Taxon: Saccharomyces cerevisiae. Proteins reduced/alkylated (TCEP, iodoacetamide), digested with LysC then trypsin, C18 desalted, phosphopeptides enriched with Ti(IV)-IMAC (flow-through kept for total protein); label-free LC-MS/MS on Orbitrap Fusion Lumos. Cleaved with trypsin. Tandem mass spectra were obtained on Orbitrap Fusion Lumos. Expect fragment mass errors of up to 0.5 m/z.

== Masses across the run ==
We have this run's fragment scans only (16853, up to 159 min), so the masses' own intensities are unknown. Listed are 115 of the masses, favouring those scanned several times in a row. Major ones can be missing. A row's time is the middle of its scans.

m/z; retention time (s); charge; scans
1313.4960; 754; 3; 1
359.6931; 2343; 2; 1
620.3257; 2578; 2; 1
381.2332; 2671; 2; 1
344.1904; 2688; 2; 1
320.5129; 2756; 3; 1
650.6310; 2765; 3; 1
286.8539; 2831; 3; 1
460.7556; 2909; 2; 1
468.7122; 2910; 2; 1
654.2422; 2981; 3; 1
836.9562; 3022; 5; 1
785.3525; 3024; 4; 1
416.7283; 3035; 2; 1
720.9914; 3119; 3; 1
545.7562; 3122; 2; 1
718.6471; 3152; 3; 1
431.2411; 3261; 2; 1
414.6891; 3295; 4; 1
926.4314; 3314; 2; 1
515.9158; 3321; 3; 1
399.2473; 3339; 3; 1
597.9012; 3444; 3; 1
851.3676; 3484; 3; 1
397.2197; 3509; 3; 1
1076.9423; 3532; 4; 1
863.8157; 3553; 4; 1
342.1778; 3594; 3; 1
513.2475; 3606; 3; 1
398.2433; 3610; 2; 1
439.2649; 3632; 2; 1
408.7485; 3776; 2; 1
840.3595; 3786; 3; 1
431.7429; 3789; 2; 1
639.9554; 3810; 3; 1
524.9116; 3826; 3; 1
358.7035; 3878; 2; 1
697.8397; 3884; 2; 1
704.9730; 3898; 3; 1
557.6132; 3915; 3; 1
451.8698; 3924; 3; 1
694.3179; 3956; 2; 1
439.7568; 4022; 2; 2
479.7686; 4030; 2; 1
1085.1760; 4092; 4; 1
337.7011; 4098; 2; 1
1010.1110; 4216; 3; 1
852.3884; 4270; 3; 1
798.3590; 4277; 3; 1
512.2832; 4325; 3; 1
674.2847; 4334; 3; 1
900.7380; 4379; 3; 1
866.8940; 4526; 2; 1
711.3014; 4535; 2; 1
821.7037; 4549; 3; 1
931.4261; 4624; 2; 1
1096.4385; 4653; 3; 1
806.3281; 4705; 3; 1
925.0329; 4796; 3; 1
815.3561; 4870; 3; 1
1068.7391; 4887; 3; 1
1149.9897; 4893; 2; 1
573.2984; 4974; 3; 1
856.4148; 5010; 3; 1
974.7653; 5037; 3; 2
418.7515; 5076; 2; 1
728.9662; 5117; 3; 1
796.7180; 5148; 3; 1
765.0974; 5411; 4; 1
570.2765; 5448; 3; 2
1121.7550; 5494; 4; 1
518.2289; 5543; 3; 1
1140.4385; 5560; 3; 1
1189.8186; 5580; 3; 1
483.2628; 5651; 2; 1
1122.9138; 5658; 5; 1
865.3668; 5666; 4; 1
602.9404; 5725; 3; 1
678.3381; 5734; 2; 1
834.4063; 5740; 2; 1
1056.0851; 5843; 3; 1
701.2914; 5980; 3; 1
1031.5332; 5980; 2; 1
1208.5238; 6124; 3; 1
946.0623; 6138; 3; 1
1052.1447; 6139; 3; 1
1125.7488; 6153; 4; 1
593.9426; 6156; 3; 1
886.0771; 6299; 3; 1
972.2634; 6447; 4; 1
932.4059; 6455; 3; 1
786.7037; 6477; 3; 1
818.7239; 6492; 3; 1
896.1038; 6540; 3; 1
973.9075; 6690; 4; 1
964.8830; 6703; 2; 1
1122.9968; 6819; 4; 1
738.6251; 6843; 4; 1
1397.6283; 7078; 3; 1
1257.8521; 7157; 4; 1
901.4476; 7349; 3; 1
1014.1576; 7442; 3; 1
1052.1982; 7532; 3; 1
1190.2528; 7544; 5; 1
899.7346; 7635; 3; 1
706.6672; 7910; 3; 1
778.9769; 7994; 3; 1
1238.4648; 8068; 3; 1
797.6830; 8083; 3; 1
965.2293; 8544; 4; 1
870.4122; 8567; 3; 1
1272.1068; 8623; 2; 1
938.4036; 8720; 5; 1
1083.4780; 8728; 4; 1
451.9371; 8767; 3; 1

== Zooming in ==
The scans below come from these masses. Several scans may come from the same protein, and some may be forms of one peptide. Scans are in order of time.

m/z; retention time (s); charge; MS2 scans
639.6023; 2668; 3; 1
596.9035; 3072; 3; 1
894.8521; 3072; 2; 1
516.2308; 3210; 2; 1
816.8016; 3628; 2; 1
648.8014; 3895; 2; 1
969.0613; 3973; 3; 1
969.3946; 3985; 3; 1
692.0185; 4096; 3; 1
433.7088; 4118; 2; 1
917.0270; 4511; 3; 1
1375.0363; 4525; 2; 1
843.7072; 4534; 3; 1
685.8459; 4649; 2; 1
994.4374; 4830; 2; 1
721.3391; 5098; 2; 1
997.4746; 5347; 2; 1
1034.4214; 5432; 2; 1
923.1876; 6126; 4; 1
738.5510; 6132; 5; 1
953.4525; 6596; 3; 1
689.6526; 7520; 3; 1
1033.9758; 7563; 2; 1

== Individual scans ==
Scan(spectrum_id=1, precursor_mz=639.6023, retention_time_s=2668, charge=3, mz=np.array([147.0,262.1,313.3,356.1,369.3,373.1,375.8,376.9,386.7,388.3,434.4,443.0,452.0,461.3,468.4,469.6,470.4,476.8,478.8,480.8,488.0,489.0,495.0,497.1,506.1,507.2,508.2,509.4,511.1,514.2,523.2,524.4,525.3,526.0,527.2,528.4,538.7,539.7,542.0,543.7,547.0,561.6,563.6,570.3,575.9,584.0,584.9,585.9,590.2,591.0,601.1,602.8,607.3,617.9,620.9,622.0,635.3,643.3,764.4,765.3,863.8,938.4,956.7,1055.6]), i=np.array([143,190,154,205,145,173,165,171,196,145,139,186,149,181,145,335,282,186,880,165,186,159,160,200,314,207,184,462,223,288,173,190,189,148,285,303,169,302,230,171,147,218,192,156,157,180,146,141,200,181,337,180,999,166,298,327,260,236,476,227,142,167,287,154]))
First choice: KRAASEES(ph)DVEEDEDK
Confidence: high
Protein: Ribosome biogenesis protein ERB1 (ERB1, Q04660)
Matched peaks:
- 607.3: precursor-H3PO4^3
- 478.8: b9-H3PO4^2
- 509.4: b13^3
- 506.1: y4
- 528.4: b10-H3PO4^2
- 514.2: b5
- 635.3: y5
- 643.3: b6
- 356.1: b3
- 386.7: b7^2
- 262.1: y2
- 461.3: b8-H2O^2
- 373.1: y3-H2O
- 147.0: y1

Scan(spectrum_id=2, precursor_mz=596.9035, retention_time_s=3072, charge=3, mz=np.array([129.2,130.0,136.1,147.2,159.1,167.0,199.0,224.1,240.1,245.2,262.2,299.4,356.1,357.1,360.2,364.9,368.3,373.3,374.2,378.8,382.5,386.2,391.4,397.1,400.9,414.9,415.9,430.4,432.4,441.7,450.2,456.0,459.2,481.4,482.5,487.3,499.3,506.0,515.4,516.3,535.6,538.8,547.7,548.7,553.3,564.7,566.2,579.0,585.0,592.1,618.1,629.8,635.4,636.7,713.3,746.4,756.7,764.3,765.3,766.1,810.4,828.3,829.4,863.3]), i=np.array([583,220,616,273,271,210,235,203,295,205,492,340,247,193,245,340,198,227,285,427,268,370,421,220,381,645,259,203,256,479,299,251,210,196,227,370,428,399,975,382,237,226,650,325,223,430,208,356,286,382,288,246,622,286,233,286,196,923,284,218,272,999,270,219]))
Compared with scan 1, the neutral mass is about 128.10 Da lighter. Recurring here: that scan's y1, y2 and y5. Shifted by that mass: that scan's b5 to 386.2 (b4 here), b6 to 515.4 (b5 here).
First choice: RAASEES(ph)DVEEDEDK
Confidence: high
Protein: Ribosome biogenesis protein ERB1 (ERB1, Q04660)
Matched peaks:
- 515.4: b5
- 764.3: y6 or b13^2
- 414.9: b8-H3PO4^2
- 635.4: y5
- 129.2: a1 or y1-H2O
- 262.2: y2
- 564.7: precursor-H3PO4^3
- 391.4: y3
- 516.3: b5 M+1
- 386.2: b4
- 299.4: b3
- 374.2: y3-NH3
- 147.2: y1
- 432.4: y7^2
- 373.3: y3-H2O
- 863.3: y7
- 368.3: b4-H2O

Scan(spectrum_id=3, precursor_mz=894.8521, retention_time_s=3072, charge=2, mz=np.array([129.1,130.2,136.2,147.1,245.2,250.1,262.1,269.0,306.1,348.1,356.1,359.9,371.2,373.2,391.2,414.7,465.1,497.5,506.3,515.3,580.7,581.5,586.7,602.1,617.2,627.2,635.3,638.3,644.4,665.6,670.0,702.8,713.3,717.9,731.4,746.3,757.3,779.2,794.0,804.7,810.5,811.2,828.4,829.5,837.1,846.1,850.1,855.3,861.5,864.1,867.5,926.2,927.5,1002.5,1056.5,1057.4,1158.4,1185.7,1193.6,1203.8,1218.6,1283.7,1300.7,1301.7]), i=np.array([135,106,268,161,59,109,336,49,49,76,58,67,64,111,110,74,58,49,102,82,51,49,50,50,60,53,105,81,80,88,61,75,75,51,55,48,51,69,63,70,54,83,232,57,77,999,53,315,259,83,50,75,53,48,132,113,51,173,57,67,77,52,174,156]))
The same neutral mass as scan 2, at another charge and at about the same time. The peaks in common include that scan's b5, y1, y2, y3 and y5.
First choice: RAASEES(ph)DVEEDEDK
Confidence: very high
Protein: Ribosome biogenesis protein ERB1 (ERB1, Q04660)
Matched peaks:
- 846.1: precursor-H3PO4^2
- 262.1: y2
- 828.4: b8-H3PO4
- 1300.7: b12-H3PO4
- 1185.7: b11-H3PO4
- 147.1: y1
- 1301.7: b12-H3PO4 M+1
- 129.1: a1 or y1-H2O
- 1056.5: b10-H3PO4
- 373.2: y3-H2O
- 391.2: y3
- 635.3: y5
- 506.3: y4
- 811.2: b7
- 515.3: b5
- 644.4: b6
- 926.2: b8
- 713.3: b7-H3PO4
- 414.7: b8-H3PO4^2
- 617.2: y5-H2O
- 245.2: y2-NH3
- 829.5: b8-H3PO4 M+1
- 627.2: b6-NH3
- 927.5: b9-H3PO4
- 1283.7: b11
- 497.5: b5-H2O
- 746.3: y6-H2O

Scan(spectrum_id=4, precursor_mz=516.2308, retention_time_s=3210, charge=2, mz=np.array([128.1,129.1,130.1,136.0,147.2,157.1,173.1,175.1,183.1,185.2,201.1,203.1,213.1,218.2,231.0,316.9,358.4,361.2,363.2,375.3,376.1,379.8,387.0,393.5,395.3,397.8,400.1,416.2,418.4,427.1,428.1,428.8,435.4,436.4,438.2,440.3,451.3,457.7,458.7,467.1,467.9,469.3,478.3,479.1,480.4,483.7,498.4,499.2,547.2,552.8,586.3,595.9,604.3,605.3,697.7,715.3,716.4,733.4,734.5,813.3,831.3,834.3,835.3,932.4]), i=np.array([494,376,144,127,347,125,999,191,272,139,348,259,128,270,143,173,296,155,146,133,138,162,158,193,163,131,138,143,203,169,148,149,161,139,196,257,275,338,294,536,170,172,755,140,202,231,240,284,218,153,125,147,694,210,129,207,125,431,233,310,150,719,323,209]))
First choice: VTEGS(ph)PYAK
Confidence: very high
Protein: CCR4-NOT transcriptional complex subunit CAF120 (CAF120, P53836)
Matched peaks:
- 173.1: a2
- 478.3: y4
- 834.3: y8-H3PO4
- 604.3: y6-H3PO4
- 467.1: precursor-H3PO4^2
- 733.4: y7-H3PO4
- 201.1: b2
- 147.2: y1
- 835.3: y8-H3PO4 M+1
- 183.1: b2-H2O
- 218.2: y2
- 734.5: y7-H3PO4 M+1
- 547.2: y5-H3PO4
- 605.3: y6-H3PO4 M+1
- 932.4: y8
- 387.0: b4
- 831.3: y7
- 363.2: y3-H2O
- 416.2: y7^2
- 479.1: y4 M+1
- 136.0: immonium Y

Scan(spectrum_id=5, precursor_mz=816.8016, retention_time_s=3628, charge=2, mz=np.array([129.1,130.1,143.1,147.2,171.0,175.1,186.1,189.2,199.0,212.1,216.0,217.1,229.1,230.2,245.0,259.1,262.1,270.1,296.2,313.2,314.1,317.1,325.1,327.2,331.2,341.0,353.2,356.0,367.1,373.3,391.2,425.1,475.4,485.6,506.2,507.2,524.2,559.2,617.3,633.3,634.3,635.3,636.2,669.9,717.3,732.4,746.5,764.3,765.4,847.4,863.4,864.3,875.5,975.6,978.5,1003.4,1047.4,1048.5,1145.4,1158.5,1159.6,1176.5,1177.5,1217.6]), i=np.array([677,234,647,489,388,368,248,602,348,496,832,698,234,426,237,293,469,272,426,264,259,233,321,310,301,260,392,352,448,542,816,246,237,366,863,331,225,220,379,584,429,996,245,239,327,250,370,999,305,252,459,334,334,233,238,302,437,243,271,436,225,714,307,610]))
Compared with scan 2, the neutral mass is about 156.10 Da lighter. The peaks in common include scan 2's y1, y2, y3, y5 and y7. Shifted by that mass: that scan's b3 to 143.1 (b2 here), b4 to 230.2 (b3 here).
First choice: AASEES(ph)DVEEDEDK
Confidence: high
Protein: Ribosome biogenesis protein ERB1 (ERB1, Q04660)
Matched peaks:
- 764.3: y6
- 635.3: y5
- 506.2: y4
- 391.2: y3
- 1176.5: y10-H3PO4
- 129.1: y1-H2O
- 143.1: b2
- 212.1: b3-H2O
- 147.2: y1
- 262.1: y2
- 863.4: y7
- 1047.4: y9-H3PO4
- 230.2: b3
- 507.2: y4 M+1
- 1177.5: y10-H3PO4 M+1
- 765.4: y6 M+1
- 331.2: a4
- 1145.4: y9
- 341.0: b4-H2O
- 732.4: y13-H3PO4^2
- 636.2: y5 M+1
- 1048.5: y9-H3PO4 M+1
- 978.5: y8
- 524.2: y9-H3PO4^2

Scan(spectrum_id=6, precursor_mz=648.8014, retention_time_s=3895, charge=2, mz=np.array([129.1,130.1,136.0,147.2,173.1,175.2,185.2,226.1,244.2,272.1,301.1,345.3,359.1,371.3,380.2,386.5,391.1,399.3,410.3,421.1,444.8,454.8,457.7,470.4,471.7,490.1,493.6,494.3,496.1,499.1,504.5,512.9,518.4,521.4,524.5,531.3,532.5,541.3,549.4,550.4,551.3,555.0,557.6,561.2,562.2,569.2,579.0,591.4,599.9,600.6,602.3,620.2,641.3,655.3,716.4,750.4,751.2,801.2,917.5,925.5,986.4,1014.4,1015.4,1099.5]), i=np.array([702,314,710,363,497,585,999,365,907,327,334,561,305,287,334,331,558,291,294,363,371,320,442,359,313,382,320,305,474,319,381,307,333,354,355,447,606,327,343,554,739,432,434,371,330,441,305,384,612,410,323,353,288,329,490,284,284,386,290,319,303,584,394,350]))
First choice: VLS(ph)SNNAGETPK
Confidence: high
Other possibilities: VLSS(ph)NNAGETPK [very low]
Protein: Serine/threonine-protein kinase PKH3 (PKH3, Q03306)
Matched peaks, assuming the first:
- 185.2: a2
- 244.2: y2
- 129.1: y1-H2O
- 599.9: precursor-H3PO4^2
- 345.3: y3
- 716.4: y7
- 531.3: y5
- 147.2: y1
- 1099.5: y11-H3PO4
- 380.2: b3
- 602.3: y6
- 986.4: y10-H3PO4
- 917.5: y9

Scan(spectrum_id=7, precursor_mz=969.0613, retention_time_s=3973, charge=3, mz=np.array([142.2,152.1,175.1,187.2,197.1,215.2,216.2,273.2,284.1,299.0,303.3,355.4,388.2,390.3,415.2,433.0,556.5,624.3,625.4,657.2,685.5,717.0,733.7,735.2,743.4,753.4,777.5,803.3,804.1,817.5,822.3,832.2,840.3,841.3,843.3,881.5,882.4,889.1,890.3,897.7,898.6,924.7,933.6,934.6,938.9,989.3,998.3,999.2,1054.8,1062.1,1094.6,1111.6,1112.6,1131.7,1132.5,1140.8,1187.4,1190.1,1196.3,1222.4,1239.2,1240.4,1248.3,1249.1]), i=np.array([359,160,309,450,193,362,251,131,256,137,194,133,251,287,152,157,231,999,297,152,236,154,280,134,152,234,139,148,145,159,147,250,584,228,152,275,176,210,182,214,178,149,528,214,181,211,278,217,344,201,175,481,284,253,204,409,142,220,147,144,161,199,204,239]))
First choice: ITSQGDLEADGS(ph)S(ph)DEETEQEPHSKR
Confidence: low
Other possibilities: ITS(ph)QGDLEADGSS(ph)DEETEQEPHSKR [very low]; ITS(ph)QGDLEADGS(ph)SDEETEQEPHSKR [very low]
Protein: Vacuolar transporter chaperone complex subunit 2 (VTC2, P43585)
Matched peaks, assuming the first:
- 624.3: y5
- 1111.6: y9
- 187.2: a2
- 215.2: b2
- 175.1: y1
- 625.4: y5 M+1
- 390.3: y3
- 1112.6: y9 M+1
- 881.5: y7
- 284.1: b3-H2O
- 685.5: y11^2
- 753.4: y6
- 556.5: y9^2
- 1190.1: b21^2
- 897.7: b16^2 or y23^3
- 303.3: y2
- 197.1: b2-H2O
- 882.4: y7 M+1
- 817.5: y13-H2O^2
- 777.5: y13-H3PO4^2

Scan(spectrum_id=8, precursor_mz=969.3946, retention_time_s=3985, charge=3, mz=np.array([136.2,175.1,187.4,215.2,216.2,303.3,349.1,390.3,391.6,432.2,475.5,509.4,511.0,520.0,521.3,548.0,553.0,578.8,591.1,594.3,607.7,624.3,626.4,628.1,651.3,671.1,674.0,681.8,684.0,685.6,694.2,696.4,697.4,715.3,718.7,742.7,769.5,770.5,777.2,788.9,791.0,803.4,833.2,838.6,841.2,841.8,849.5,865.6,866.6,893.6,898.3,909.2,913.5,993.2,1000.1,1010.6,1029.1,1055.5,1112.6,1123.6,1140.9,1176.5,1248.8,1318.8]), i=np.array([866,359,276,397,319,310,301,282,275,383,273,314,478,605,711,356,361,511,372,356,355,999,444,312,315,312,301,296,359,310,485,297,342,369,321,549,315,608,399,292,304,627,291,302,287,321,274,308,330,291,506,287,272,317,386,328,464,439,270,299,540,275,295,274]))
First choice: ITS(ph)QGDLEADGSS(ph)DEETEQEPHSKR picked at isotope +1
Confidence: low
Other possibilities: ITS(ph)QGDLEADGS(ph)SDEETEQEPHSKR picked at isotope +1 [very low]; ITS(ph)QGDLEADGSSDEET(ph)EQEPHSKR picked at isotope +1 [very low]
Protein: Vacuolar transporter chaperone complex subunit 2 (VTC2, P43585)
Matched peaks, assuming the first:
- 624.3: y5
- 742.7: y12^2
- 578.8: b12-H3PO4^2
- 898.3: y15^2 or b16^2
- 215.2: b2
- 175.1: y1
- 697.4: b7-H3PO4
- 1010.6: y8
- 628.1: b12^2
- 303.3: y2
- 833.2: b15^2
- 390.3: y3
- 1112.6: y19^2

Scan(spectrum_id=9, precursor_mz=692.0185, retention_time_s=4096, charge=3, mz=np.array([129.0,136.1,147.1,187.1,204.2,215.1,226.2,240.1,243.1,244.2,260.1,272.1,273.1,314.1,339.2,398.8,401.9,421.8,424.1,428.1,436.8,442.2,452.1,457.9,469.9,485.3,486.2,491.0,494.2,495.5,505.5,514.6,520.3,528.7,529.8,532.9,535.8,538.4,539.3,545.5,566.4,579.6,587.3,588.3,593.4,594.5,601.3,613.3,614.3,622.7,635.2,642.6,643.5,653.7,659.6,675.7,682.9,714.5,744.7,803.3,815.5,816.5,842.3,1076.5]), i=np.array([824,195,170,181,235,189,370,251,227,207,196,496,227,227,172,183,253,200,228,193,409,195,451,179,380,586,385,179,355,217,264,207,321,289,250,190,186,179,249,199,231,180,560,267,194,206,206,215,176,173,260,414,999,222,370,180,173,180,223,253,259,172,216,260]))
First choice: KQGSSVFS(ph)PSSSTTKPQIK
Confidence: low
Other possibilities: KQGS(ph)SVFSPSSSTTKPQIK [very low]; KQGSS(ph)VFSPSSSTTKPQIK [very low]
Protein: Serine/threonine-protein kinase PKH3 (PKH3, Q03306)
Matched peaks, assuming the first:
- 643.5: b18^3
- 129.0: b2^2 or y1-H2O
- 485.3: y4
- 587.3: b6 or y11^2
- 659.6: precursor-H3PO4^3
- 494.2: b10-H3PO4^2
- 1076.5: y10
- 815.5: y7
- 803.3: b8-H3PO4
- 240.1: b2-NH3
- 243.1: y2-NH3 or y4^2
- 314.1: b3
- 744.7: y13^2
- 495.5: y9^2
- 613.3: y5
- 260.1: y2
- 714.5: y6
- 816.5: y7 M+1
- 147.1: y1

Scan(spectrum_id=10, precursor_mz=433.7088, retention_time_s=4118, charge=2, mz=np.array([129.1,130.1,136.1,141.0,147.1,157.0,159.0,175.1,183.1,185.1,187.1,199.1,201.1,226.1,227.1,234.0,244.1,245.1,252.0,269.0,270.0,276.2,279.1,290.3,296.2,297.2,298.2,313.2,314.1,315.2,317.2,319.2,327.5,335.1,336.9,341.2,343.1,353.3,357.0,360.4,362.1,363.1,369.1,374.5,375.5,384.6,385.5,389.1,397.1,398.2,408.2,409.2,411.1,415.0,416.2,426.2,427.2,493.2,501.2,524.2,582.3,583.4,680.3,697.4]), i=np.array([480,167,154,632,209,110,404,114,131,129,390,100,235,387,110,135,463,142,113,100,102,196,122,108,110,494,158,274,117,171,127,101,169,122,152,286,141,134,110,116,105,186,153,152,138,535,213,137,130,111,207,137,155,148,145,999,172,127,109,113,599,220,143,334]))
First choice: ADGVLS(ph)PK
Confidence: very high
Protein: CCR4-NOT transcriptional complex subunit CAF120 (CAF120, P53836)
Matched peaks:
- 426.2: y4-H3PO4
- 582.3: y6-H3PO4
- 384.6: precursor-H3PO4^2
- 129.1: y1-H2O
- 244.1: b3 or y2
- 159.0: a2
- 187.1: b2
- 226.1: b3-H2O or y2-H2O
- 697.4: y7-H3PO4
- 313.2: y3-H3PO4
- 583.4: y6-H3PO4 M+1
- 147.1: y1
- 427.2: y4-H3PO4 M+1
- 411.1: y3
- 680.3: y6
- 343.1: b4
- 524.2: y4

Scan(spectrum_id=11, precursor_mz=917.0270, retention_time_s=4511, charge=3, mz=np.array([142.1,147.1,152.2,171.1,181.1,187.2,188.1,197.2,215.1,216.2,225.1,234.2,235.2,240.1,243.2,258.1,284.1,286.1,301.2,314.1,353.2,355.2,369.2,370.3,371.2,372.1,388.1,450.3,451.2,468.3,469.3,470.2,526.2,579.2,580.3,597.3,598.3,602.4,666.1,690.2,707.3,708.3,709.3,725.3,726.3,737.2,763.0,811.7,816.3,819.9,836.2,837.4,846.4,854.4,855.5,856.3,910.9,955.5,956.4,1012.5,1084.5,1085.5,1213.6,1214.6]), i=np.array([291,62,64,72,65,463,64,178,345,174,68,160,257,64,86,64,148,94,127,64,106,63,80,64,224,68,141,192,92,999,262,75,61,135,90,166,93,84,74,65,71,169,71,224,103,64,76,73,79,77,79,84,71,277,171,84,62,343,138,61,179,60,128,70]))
First choice: ITSQGDLEADGS(ph)S(ph)DEETEQEPHSK
Confidence: moderate
Other possibilities: ITS(ph)QGDLEADGS(ph)SDEETEQEPHSK [very low]
Protein: Vacuolar transporter chaperone complex subunit 2 (VTC2, P43585)
Matched peaks, assuming the first:
- 468.3: y4
- 187.2: a2
- 215.1: b2
- 955.5: y8
- 854.4: y7
- 371.2: y3
- 725.3: y6
- 450.3: y4-H2O
- 1084.5: y9
- 197.2: b2-H2O
- 855.5: y7 M+1
- 708.3: y6-NH3
- 597.3: y5
- 234.2: y2
- 284.1: b3-H2O
- 956.4: y8 M+1
- 579.2: b12-H3PO4^2 or y5-H2O
- 1213.6: y10
- 353.2: y3-H2O
- 726.3: y6 M+1
- 602.4: b6
- 837.4: y7-NH3
- 709.3: y6-NH3 M+1
- 707.3: y6-H2O
- 1214.6: y10 M+1
- 372.1: y3 M+1
- 147.1: y1
- 1012.5: b10-H2O
- 1085.5: y9 M+1

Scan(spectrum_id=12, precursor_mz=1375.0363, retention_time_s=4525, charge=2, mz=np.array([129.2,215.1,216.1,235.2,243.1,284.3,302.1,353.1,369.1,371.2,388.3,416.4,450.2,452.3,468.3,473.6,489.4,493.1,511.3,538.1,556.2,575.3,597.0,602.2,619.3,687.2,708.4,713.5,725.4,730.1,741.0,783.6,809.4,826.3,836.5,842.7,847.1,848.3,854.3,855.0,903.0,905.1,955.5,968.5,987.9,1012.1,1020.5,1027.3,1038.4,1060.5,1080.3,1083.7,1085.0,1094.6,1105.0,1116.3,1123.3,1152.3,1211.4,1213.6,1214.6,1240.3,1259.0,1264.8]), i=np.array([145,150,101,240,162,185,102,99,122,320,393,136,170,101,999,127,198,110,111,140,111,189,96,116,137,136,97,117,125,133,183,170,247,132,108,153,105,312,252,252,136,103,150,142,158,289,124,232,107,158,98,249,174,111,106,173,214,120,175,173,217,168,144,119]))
First choice: ITSQGDLEADGS(ph)S(ph)DEETEQEPHSK
Confidence: moderate
Other possibilities: ITS(ph)QGDLEADGSS(ph)DEETEQEPHSK [very low]
Protein: Vacuolar transporter chaperone complex subunit 2 (VTC2, P43585)
Matched peaks, assuming the first:
- 468.3: y4
- 371.2: y3
- 854.3: y7
- 284.3: b3-H2O
- 1213.6: y10
- 955.5: y8
- 215.1: b2
- 129.2: y1-H2O
- 826.3: b8-H2O
- 725.4: y6
- 602.2: b6
- 836.5: y7-H2O
- 302.1: b3
- 708.4: y6-NH3

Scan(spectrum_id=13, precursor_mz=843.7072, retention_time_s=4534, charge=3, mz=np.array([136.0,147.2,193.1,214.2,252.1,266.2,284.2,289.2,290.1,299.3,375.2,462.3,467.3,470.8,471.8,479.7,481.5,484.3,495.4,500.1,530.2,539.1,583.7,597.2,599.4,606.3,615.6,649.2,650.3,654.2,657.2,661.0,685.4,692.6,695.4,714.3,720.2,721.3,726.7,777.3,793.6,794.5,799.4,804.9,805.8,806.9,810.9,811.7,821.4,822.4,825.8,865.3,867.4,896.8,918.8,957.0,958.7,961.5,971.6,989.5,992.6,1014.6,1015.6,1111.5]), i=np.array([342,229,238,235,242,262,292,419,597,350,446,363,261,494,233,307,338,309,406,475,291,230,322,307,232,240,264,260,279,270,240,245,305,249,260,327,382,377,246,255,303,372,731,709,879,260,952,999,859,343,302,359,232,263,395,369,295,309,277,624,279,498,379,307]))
First choice: RIDDANIST(ph)FNENHTNSTENR picked at isotope +1
Confidence: low
Other possibilities: RIDDANIS(ph)TFNENHTNSTENR picked at isotope +1 [low]
Protein: Uncharacterized vacuolar membrane protein YNL115C (YNL115C, P53925) (or a close relative)
Matched peaks, assuming the first:
- 810.9: precursor-H3PO4^3
- 821.4: y7
- 500.1: b4
- 289.2: y2
- 720.2: y6
- 685.4: b6
- 615.6: b11-H3PO4^2 or y15^3
- 649.2: y11-H2O^2
- 252.1: b2-H2O
- 657.2: a6
- 606.3: y5
- 193.1: b3^2
- 867.4: b8-H2O

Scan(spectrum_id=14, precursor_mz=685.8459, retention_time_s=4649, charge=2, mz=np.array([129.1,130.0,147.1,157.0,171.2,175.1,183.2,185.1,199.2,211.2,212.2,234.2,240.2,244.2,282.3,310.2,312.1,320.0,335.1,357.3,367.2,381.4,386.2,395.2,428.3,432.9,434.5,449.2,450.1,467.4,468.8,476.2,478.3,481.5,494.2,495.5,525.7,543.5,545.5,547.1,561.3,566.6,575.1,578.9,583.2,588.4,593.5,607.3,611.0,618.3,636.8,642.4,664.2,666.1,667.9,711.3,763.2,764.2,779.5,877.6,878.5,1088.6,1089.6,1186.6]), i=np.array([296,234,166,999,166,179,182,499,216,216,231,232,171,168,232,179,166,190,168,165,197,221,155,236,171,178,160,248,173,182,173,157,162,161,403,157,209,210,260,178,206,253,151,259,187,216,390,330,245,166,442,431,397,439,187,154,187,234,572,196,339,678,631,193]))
First choice: SPPLVISES(ph)PHK
Confidence: very high
Protein: CCR4-NOT transcriptional complex subunit CAF120 (CAF120, P53836)
Matched peaks:
- 157.0: a2
- 1088.6: y10-H3PO4
- 779.5: y7-H3PO4
- 185.1: b2
- 636.8: precursor-H3PO4^2
- 642.4: y11^2
- 494.2: b5
- 593.5: y11-H3PO4^2
- 878.5: y8-H3PO4
- 607.3: b6
- 129.1: y1-H2O
- 545.5: y9^2
- 395.2: b4
- 764.2: y6
- 282.3: b3
- 381.4: y3
- 367.2: a4
- 877.6: y7
- 1186.6: y10
- 147.1: y1
- 476.2: b5-H2O

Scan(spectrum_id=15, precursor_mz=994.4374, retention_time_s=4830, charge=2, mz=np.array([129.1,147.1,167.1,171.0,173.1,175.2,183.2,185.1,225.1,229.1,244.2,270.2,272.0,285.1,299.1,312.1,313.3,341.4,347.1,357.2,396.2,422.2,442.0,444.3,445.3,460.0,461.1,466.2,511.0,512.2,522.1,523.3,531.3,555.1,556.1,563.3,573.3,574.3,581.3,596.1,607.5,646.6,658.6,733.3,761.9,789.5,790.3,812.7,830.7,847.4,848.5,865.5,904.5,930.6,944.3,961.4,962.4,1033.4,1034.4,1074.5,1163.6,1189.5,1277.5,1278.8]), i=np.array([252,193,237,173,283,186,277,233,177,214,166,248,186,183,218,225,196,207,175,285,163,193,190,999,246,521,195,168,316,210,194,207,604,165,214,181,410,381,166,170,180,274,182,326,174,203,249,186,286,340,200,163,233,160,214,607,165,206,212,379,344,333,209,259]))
First choice: LS(ph)SSSEQDLNNSDSPSIK
Confidence: low
Other possibilities: LSSSS(ph)EQDLNNSDSPSIK [very low]; LSS(ph)SSEQDLNNSDSPSIK [very low]; LSSS(ph)SEQDLNNSDSPSIK [very low]
Protein: CCR4-NOT transcriptional complex subunit CAF120 (CAF120, P53836)
Matched peaks, assuming the first:
- 444.3: y4
- 961.4: y9
- 531.3: y5
- 573.3: b6-H3PO4
- 1074.5: y10
- 847.4: y8
- 1189.5: y11
- 733.3: y7
- 357.2: b4-H3PO4
- 183.2: b2-H3PO4
- 129.1: y1-H2O
- 270.2: b3-H3PO4
- 445.3: y4 M+1
- 848.5: y8 M+1
- 147.1: y1
- 347.1: y3
- 962.4: y9 M+1

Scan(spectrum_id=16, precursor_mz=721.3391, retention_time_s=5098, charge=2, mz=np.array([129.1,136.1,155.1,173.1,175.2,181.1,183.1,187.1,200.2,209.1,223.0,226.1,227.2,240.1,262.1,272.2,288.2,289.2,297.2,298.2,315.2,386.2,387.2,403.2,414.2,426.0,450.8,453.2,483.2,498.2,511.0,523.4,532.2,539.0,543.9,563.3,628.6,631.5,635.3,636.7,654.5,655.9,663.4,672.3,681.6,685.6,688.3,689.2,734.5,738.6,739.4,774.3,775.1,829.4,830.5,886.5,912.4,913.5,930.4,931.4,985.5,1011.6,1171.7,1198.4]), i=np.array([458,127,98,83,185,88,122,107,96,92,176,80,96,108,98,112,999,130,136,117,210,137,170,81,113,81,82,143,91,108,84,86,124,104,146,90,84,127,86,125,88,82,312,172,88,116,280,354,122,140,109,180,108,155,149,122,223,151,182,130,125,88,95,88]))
First choice: KADVTS(ph)LDEDLR
Confidence: high
Protein: Transgelin (SCP1, Q08873)
Matched peaks:
- 288.2: y2
- 315.2: b3
- 175.2: y1
- 930.4: y8-H3PO4
- 829.4: y7-H3PO4
- 386.2: a4 or y3-NH3
- 297.2: b3-H2O
- 931.4: y8-H3PO4 M+1
- 532.2: y4
- 183.1: b2-NH3
- 414.2: b4
- 498.2: b5-NH3
- 200.2: b2
- 403.2: y3

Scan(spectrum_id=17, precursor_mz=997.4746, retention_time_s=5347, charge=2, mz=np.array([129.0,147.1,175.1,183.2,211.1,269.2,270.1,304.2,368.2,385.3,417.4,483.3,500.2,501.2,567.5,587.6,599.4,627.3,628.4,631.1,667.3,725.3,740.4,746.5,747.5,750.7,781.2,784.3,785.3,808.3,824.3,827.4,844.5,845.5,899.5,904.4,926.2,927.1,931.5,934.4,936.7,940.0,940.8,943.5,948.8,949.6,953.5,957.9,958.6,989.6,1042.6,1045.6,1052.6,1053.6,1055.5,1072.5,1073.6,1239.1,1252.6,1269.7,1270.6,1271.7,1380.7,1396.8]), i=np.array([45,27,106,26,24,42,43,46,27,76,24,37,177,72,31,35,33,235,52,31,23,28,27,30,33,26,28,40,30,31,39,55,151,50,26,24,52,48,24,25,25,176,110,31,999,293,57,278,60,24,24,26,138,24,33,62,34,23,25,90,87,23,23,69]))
First choice: RLDDQTDVEQS(ph)PLLER
Confidence: very high
Protein: Probable transporter MCH1 (MCH1, Q07376)
Matched peaks:
- 948.8: precursor-H3PO4^2
- 627.3: y5
- 500.2: b4
- 844.5: b7
- 1052.6: y9-H3PO4
- 175.1: y1
- 1269.7: b11-H3PO4
- 1270.6: b11-H3PO4 M+1
- 385.3: b3
- 501.2: b4 M+1
- 1396.8: y12-H3PO4
- 1072.5: b9
- 953.5: y8-H3PO4
- 827.4: b7-NH3
- 845.5: b7 M+1
- 304.2: y2
- 129.0: a1
- 270.1: b2
- 824.3: y7-H3PO4
- 483.3: b4-NH3
- 1073.6: b9 M+1
- 1055.5: b9-NH3
- 943.5: b8
- 368.2: b3-NH3
- 740.4: b13-H3PO4^2
- 904.4: y7-H2O
- 1053.6: y9-H3PO4 M+1

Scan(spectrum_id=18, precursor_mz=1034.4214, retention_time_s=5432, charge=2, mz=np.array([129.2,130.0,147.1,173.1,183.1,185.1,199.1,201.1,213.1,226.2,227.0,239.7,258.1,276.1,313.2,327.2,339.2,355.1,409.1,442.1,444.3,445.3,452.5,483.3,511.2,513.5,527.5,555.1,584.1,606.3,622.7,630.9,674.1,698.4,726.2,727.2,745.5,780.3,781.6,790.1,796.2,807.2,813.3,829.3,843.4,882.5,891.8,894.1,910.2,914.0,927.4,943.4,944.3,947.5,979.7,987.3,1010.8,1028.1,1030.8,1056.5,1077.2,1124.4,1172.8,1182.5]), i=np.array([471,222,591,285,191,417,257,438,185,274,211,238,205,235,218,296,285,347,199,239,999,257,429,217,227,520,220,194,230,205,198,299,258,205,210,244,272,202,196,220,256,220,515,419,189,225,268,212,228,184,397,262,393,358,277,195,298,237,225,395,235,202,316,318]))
First choice: LSS(ph)SSEQDLNNSDS(ph)PSIK
Confidence: very low
Other possibilities: LSSSS(ph)EQDLNNSDS(ph)PSIK [very low]; LSSS(ph)SEQDLNNSDS(ph)PSIK [very low]; LS(ph)SSSEQDLNNSDS(ph)PSIK [very low]
Protein: CCR4-NOT transcriptional complex subunit CAF120 (CAF120, P53836)
Matched peaks, assuming the first:
- 444.3: y4
- 147.1: y1
- 813.3: y7
- 129.2: y1-H2O
- 201.1: b2
- 829.3: y8-H3PO4
- 927.4: y8
- 1056.5: y10-H3PO4
- 173.1: a2
- 445.3: y4 M+1
- 1124.4: b10-NH3
- 183.1: b2-H2O

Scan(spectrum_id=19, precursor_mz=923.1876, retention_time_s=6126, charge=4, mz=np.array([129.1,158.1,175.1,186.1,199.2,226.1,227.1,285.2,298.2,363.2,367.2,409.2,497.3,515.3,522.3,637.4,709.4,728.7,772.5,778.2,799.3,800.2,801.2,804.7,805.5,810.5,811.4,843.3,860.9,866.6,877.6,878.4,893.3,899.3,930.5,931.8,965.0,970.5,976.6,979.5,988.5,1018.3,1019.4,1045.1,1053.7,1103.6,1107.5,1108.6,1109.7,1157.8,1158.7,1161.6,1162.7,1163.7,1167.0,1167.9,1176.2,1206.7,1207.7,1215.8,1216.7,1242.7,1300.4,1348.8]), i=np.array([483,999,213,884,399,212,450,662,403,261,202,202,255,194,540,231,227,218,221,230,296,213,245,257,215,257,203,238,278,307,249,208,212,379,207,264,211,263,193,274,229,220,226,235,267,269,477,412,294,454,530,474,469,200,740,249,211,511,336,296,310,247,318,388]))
First choice: NAVSTKPTPPPAPEASAES(ph)GLSSKVHSYT(ph)DLAYR picked at isotope +1
Confidence: very low
Other possibilities: NAVSTKPTPPPAPEAS(ph)AESGLSSKVHSYT(ph)DLAYR picked at isotope +1 [very low]; NAVSTKPTPPPAPEASAES(ph)GLSS(ph)KVHSYTDLAYR picked at isotope +1 [very low]; NAVSTKPTPPPAPEASAES(ph)GLSSKVHS(ph)YTDLAYR picked at isotope +1 [very low]
Protein: ATP-dependent 6-phosphofructokinase subunit beta (PFK2, P16862), if the peptide is right
Matched peaks, assuming the first:
- 158.1: a2
- 186.1: b2
- 285.2: b3
- 522.3: y4
- 1206.7: y10-H3PO4
- 1107.5: y9-H3PO4
- 1161.6: b12
- 1108.6: y9-H3PO4 M+1
- 1348.8: y24^2
- 899.3: y24^3 or y25-H3PO4^3
- 1207.7: y10-H3PO4 M+1
- 1300.4: y23^2
- 1215.8: y22-H3PO4^2 or y21^2
- 931.8: y25^3 or y26-H3PO4^3
- 970.5: y8-H3PO4
- 497.3: b10^2
- 1242.7: b25^2
- 637.4: y5
- 1018.3: b29^3
- 175.1: y1
- 409.2: y3
- 976.6: b20-H2O^2 or b10-NH3

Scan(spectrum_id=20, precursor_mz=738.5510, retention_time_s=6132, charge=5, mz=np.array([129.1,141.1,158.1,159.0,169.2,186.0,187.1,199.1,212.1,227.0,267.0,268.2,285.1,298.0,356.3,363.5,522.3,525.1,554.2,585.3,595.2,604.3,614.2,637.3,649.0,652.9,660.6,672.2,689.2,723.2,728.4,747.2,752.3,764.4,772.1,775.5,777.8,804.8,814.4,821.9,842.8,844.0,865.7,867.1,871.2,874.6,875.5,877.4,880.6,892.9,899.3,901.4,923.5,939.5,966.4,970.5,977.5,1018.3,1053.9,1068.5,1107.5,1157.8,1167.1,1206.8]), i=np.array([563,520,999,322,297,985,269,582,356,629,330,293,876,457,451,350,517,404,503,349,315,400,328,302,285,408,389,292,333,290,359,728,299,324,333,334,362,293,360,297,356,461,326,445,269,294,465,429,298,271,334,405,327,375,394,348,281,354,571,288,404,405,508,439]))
First choice: NAVSTKPT(ph)PPPAPEASAESGLSSKVHS(ph)YTDLAYR
Confidence: very low
Other possibilities: NAVSTKPTPPPAPEASAESGLS(ph)SKVHS(ph)YTDLAYR [very low]; NAVSTKPTPPPAPEASAESGLSS(ph)KVHS(ph)YTDLAYR [very low]; NAVSTKPT(ph)PPPAPEASAESGLSSKVHSYT(ph)DLAYR [very low]
Protein: ATP-dependent 6-phosphofructokinase subunit beta (PFK2, P16862), if the peptide is right
Matched peaks, assuming the first:
- 158.1: a2
- 186.0: b2
- 285.1: b3
- 522.3: y4
- 901.4: y7
- 1107.5: y9-H3PO4
- 1018.3: b29^3
- 970.5: y8-H3PO4
- 764.4: b16-H3PO4^2
- 637.3: y5
- 874.6: b26^3
- 1068.5: y8

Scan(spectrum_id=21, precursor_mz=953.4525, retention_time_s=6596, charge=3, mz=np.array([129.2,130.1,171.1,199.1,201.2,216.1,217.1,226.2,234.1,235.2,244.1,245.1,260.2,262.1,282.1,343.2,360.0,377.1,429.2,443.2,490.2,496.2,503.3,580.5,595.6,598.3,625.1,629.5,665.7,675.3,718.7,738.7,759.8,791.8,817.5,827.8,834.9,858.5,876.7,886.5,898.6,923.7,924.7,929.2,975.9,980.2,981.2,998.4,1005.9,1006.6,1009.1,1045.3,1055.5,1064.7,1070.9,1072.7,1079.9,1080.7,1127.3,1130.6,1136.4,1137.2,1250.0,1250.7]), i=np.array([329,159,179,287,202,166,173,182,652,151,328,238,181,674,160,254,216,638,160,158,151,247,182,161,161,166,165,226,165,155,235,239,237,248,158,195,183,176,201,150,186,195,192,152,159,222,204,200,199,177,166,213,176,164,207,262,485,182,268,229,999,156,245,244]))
First choice: NFDIIS(ph)ENSNDVRGGLDDVSKNEIK
Confidence: high
Other possibilities: NFDIISENS(ph)NDVRGGLDDVSKNEIK [very low]
Protein: UPF0357 protein YCL012C (YCL012C, Q8J0M4)
Matched peaks, assuming the first:
- 1136.4: y21-H3PO4^2
- 262.1: b2
- 234.1: a2
- 377.1: b3
- 1079.9: y20-H3PO4^2
- 129.2: y1-H2O
- 244.1: b2-H2O
- 360.0: y6^2 or b3-NH3
- 1045.3: y19^2
- 1070.9: b19^2
- 923.7: y17^2
- 503.3: y4
- 260.2: y2
- 817.5: y7
- 490.2: b4

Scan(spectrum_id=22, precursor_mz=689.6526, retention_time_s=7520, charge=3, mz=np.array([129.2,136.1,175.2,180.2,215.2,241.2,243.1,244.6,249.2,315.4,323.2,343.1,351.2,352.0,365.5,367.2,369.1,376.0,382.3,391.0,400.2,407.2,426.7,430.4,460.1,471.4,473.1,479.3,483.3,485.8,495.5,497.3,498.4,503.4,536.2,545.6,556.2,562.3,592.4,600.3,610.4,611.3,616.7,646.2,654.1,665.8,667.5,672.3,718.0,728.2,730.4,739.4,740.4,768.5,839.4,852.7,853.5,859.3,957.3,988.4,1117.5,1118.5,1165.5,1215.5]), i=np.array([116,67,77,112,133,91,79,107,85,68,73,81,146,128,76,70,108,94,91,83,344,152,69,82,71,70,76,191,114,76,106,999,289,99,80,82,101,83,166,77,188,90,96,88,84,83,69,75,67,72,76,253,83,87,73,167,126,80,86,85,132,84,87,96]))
First choice: LM(ox)GVDS(ph)EEEEIELPPGVK
Confidence: very high
Protein: Vacuolar transporter chaperone complex subunit 2 (VTC2, P43585)
Matched peaks:
- 497.3: y5
- 400.2: y4
- 498.4: y5 M+1
- 739.4: y7
- 479.3: y5-H2O or b8^2
- 610.4: y6
- 852.7: y8
- 592.4: y6-H2O
- 1117.5: b10-H3PO4
- 129.2: y1-H2O
- 556.2: y10^2
- 1215.5: b10
- 382.3: y4-H2O
- 611.3: y6 M+1
- 768.5: y13^2
- 957.3: b8
- 249.2: y5^2
- 988.4: b9-H3PO4
- 1118.5: b10-H3PO4 M+1
- 740.4: y7 M+1
- 859.3: b8-H3PO4
- 243.1: b2-H2O
- 730.4: b7-H3PO4
- 426.7: y8^2

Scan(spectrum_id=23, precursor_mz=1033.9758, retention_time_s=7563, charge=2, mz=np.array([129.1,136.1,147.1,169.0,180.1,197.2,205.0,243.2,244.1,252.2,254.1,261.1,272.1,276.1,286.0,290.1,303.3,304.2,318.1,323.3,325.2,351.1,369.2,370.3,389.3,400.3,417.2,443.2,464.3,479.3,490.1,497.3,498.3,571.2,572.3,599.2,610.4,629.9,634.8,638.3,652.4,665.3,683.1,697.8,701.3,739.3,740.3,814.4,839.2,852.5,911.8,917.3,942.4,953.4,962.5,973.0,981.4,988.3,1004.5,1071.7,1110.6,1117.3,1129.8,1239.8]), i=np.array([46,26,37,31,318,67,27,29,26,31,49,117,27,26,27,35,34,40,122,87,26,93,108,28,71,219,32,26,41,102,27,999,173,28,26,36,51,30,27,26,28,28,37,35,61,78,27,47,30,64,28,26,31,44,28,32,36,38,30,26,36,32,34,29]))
Same neutral mass as scan 22, at another charge. Shared peaks include scan 22's y4, y5, y6, y7 and y8.
First choice: LM(ox)GVDS(ph)EEEEIELPPGVK
Confidence: very high
Protein: Vacuolar transporter chaperone complex subunit 2 (VTC2, P43585)
Matched peaks:
- 497.3: y5
- 400.3: y4
- 498.3: y5 M+1
- 318.1: b3
- 261.1: b2
- 479.3: y5-H2O
- 739.3: y7
- 389.3: a4
- 852.5: y8
- 610.4: y6
- 129.1: y1-H2O
- 988.3: b9-H3PO4
- 147.1: y1
- 1110.6: y10
- 290.1: a3
- 303.3: y3
- 1117.3: b10-H3PO4
- 417.2: b4
- 243.2: b2-H2O
- 1239.8: y11
- 740.3: y7 M+1

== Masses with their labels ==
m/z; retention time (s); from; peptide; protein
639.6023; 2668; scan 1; KRAASEES(ph)DVEEDEDK; ERB1
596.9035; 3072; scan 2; RAASEES(ph)DVEEDEDK; ERB1
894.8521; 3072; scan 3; RAASEES(ph)DVEEDEDK; ERB1
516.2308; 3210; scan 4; VTEGS(ph)PYAK; CAF120
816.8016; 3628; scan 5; AASEES(ph)DVEEDEDK; ERB1
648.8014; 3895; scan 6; VLS(ph)SNNAGETPK (site uncertain); PKH3
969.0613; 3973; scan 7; ITSQGDLEADGS(ph)S(ph)DEETEQEPHSKR (site uncertain); VTC2
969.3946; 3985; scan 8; ITS(ph)QGDLEADGSS(ph)DEETEQEPHSKR picked at isotope +1 (site uncertain); VTC2
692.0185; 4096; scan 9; KQGSSVFS(ph)PSSSTTKPQIK (site uncertain); PKH3
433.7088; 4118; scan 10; ADGVLS(ph)PK; CAF120
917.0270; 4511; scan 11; ITSQGDLEADGS(ph)S(ph)DEETEQEPHSK (site uncertain); VTC2
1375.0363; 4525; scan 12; ITSQGDLEADGS(ph)S(ph)DEETEQEPHSK (site uncertain); VTC2
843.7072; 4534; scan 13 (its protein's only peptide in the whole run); RIDDANIST(ph)FNENHTNSTENR picked at isotope +1 (site uncertain); YNL115C (or a close relative) (rests on one peptide)
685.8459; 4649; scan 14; SPPLVISES(ph)PHK; CAF120
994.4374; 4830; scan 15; LS(ph)SSSEQDLNNSDSPSIK (site uncertain); CAF120
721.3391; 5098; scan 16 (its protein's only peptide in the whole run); KADVTS(ph)LDEDLR; SCP1 (rests on one peptide)
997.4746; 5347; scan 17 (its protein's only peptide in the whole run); RLDDQTDVEQS(ph)PLLER; MCH1 (rests on one peptide)
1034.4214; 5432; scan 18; LSS(ph)SSEQDLNNSDS(ph)PSIK (site uncertain); CAF120
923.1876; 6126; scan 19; NAVSTKPTPPPAPEASAES(ph)GLSSKVHSYT(ph)DLAYR picked at isotope +1 (only a guess); PFK2, if the peptide is right
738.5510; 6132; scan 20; NAVSTKPT(ph)PPPAPEASAESGLSSKVHS(ph)YTDLAYR (only a guess); PFK2, if the peptide is right
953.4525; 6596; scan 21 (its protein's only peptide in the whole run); NFDIIS(ph)ENSNDVRGGLDDVSKNEIK (site uncertain); YCL012C (rests on one peptide)
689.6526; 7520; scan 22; LM(ox)GVDS(ph)EEEEIELPPGVK; VTC2
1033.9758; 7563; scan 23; LM(ox)GVDS(ph)EEEEIELPPGVK; VTC2

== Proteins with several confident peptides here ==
- Scans 1, 2, 3 and 5: 3 peptides of Ribosome biogenesis protein ERB1 (ERB1, Q04660). These scans cover residues 16-31 of its 807 residues.
- Scans 4, 10, 14, 15 and 18: 4 peptides of CCR4-NOT transcriptional complex subunit CAF120 (CAF120, P53836). These scans cover residues 458-465, 490-507, 510-521 and 534-542 of its 1060 residues.
- Scans 6 and 9: 2 peptides of Serine/threonine-protein kinase PKH3 (PKH3, Q03306). These scans cover residues 751-762 and 806-824 of its 898 residues.
- Scans 7, 8, 11, 12, 22 and 23: 3 peptides of Vacuolar transporter chaperone complex subunit 2 (VTC2, P43585). These scans cover residues 604-628 and 652-669 of its 828 residues.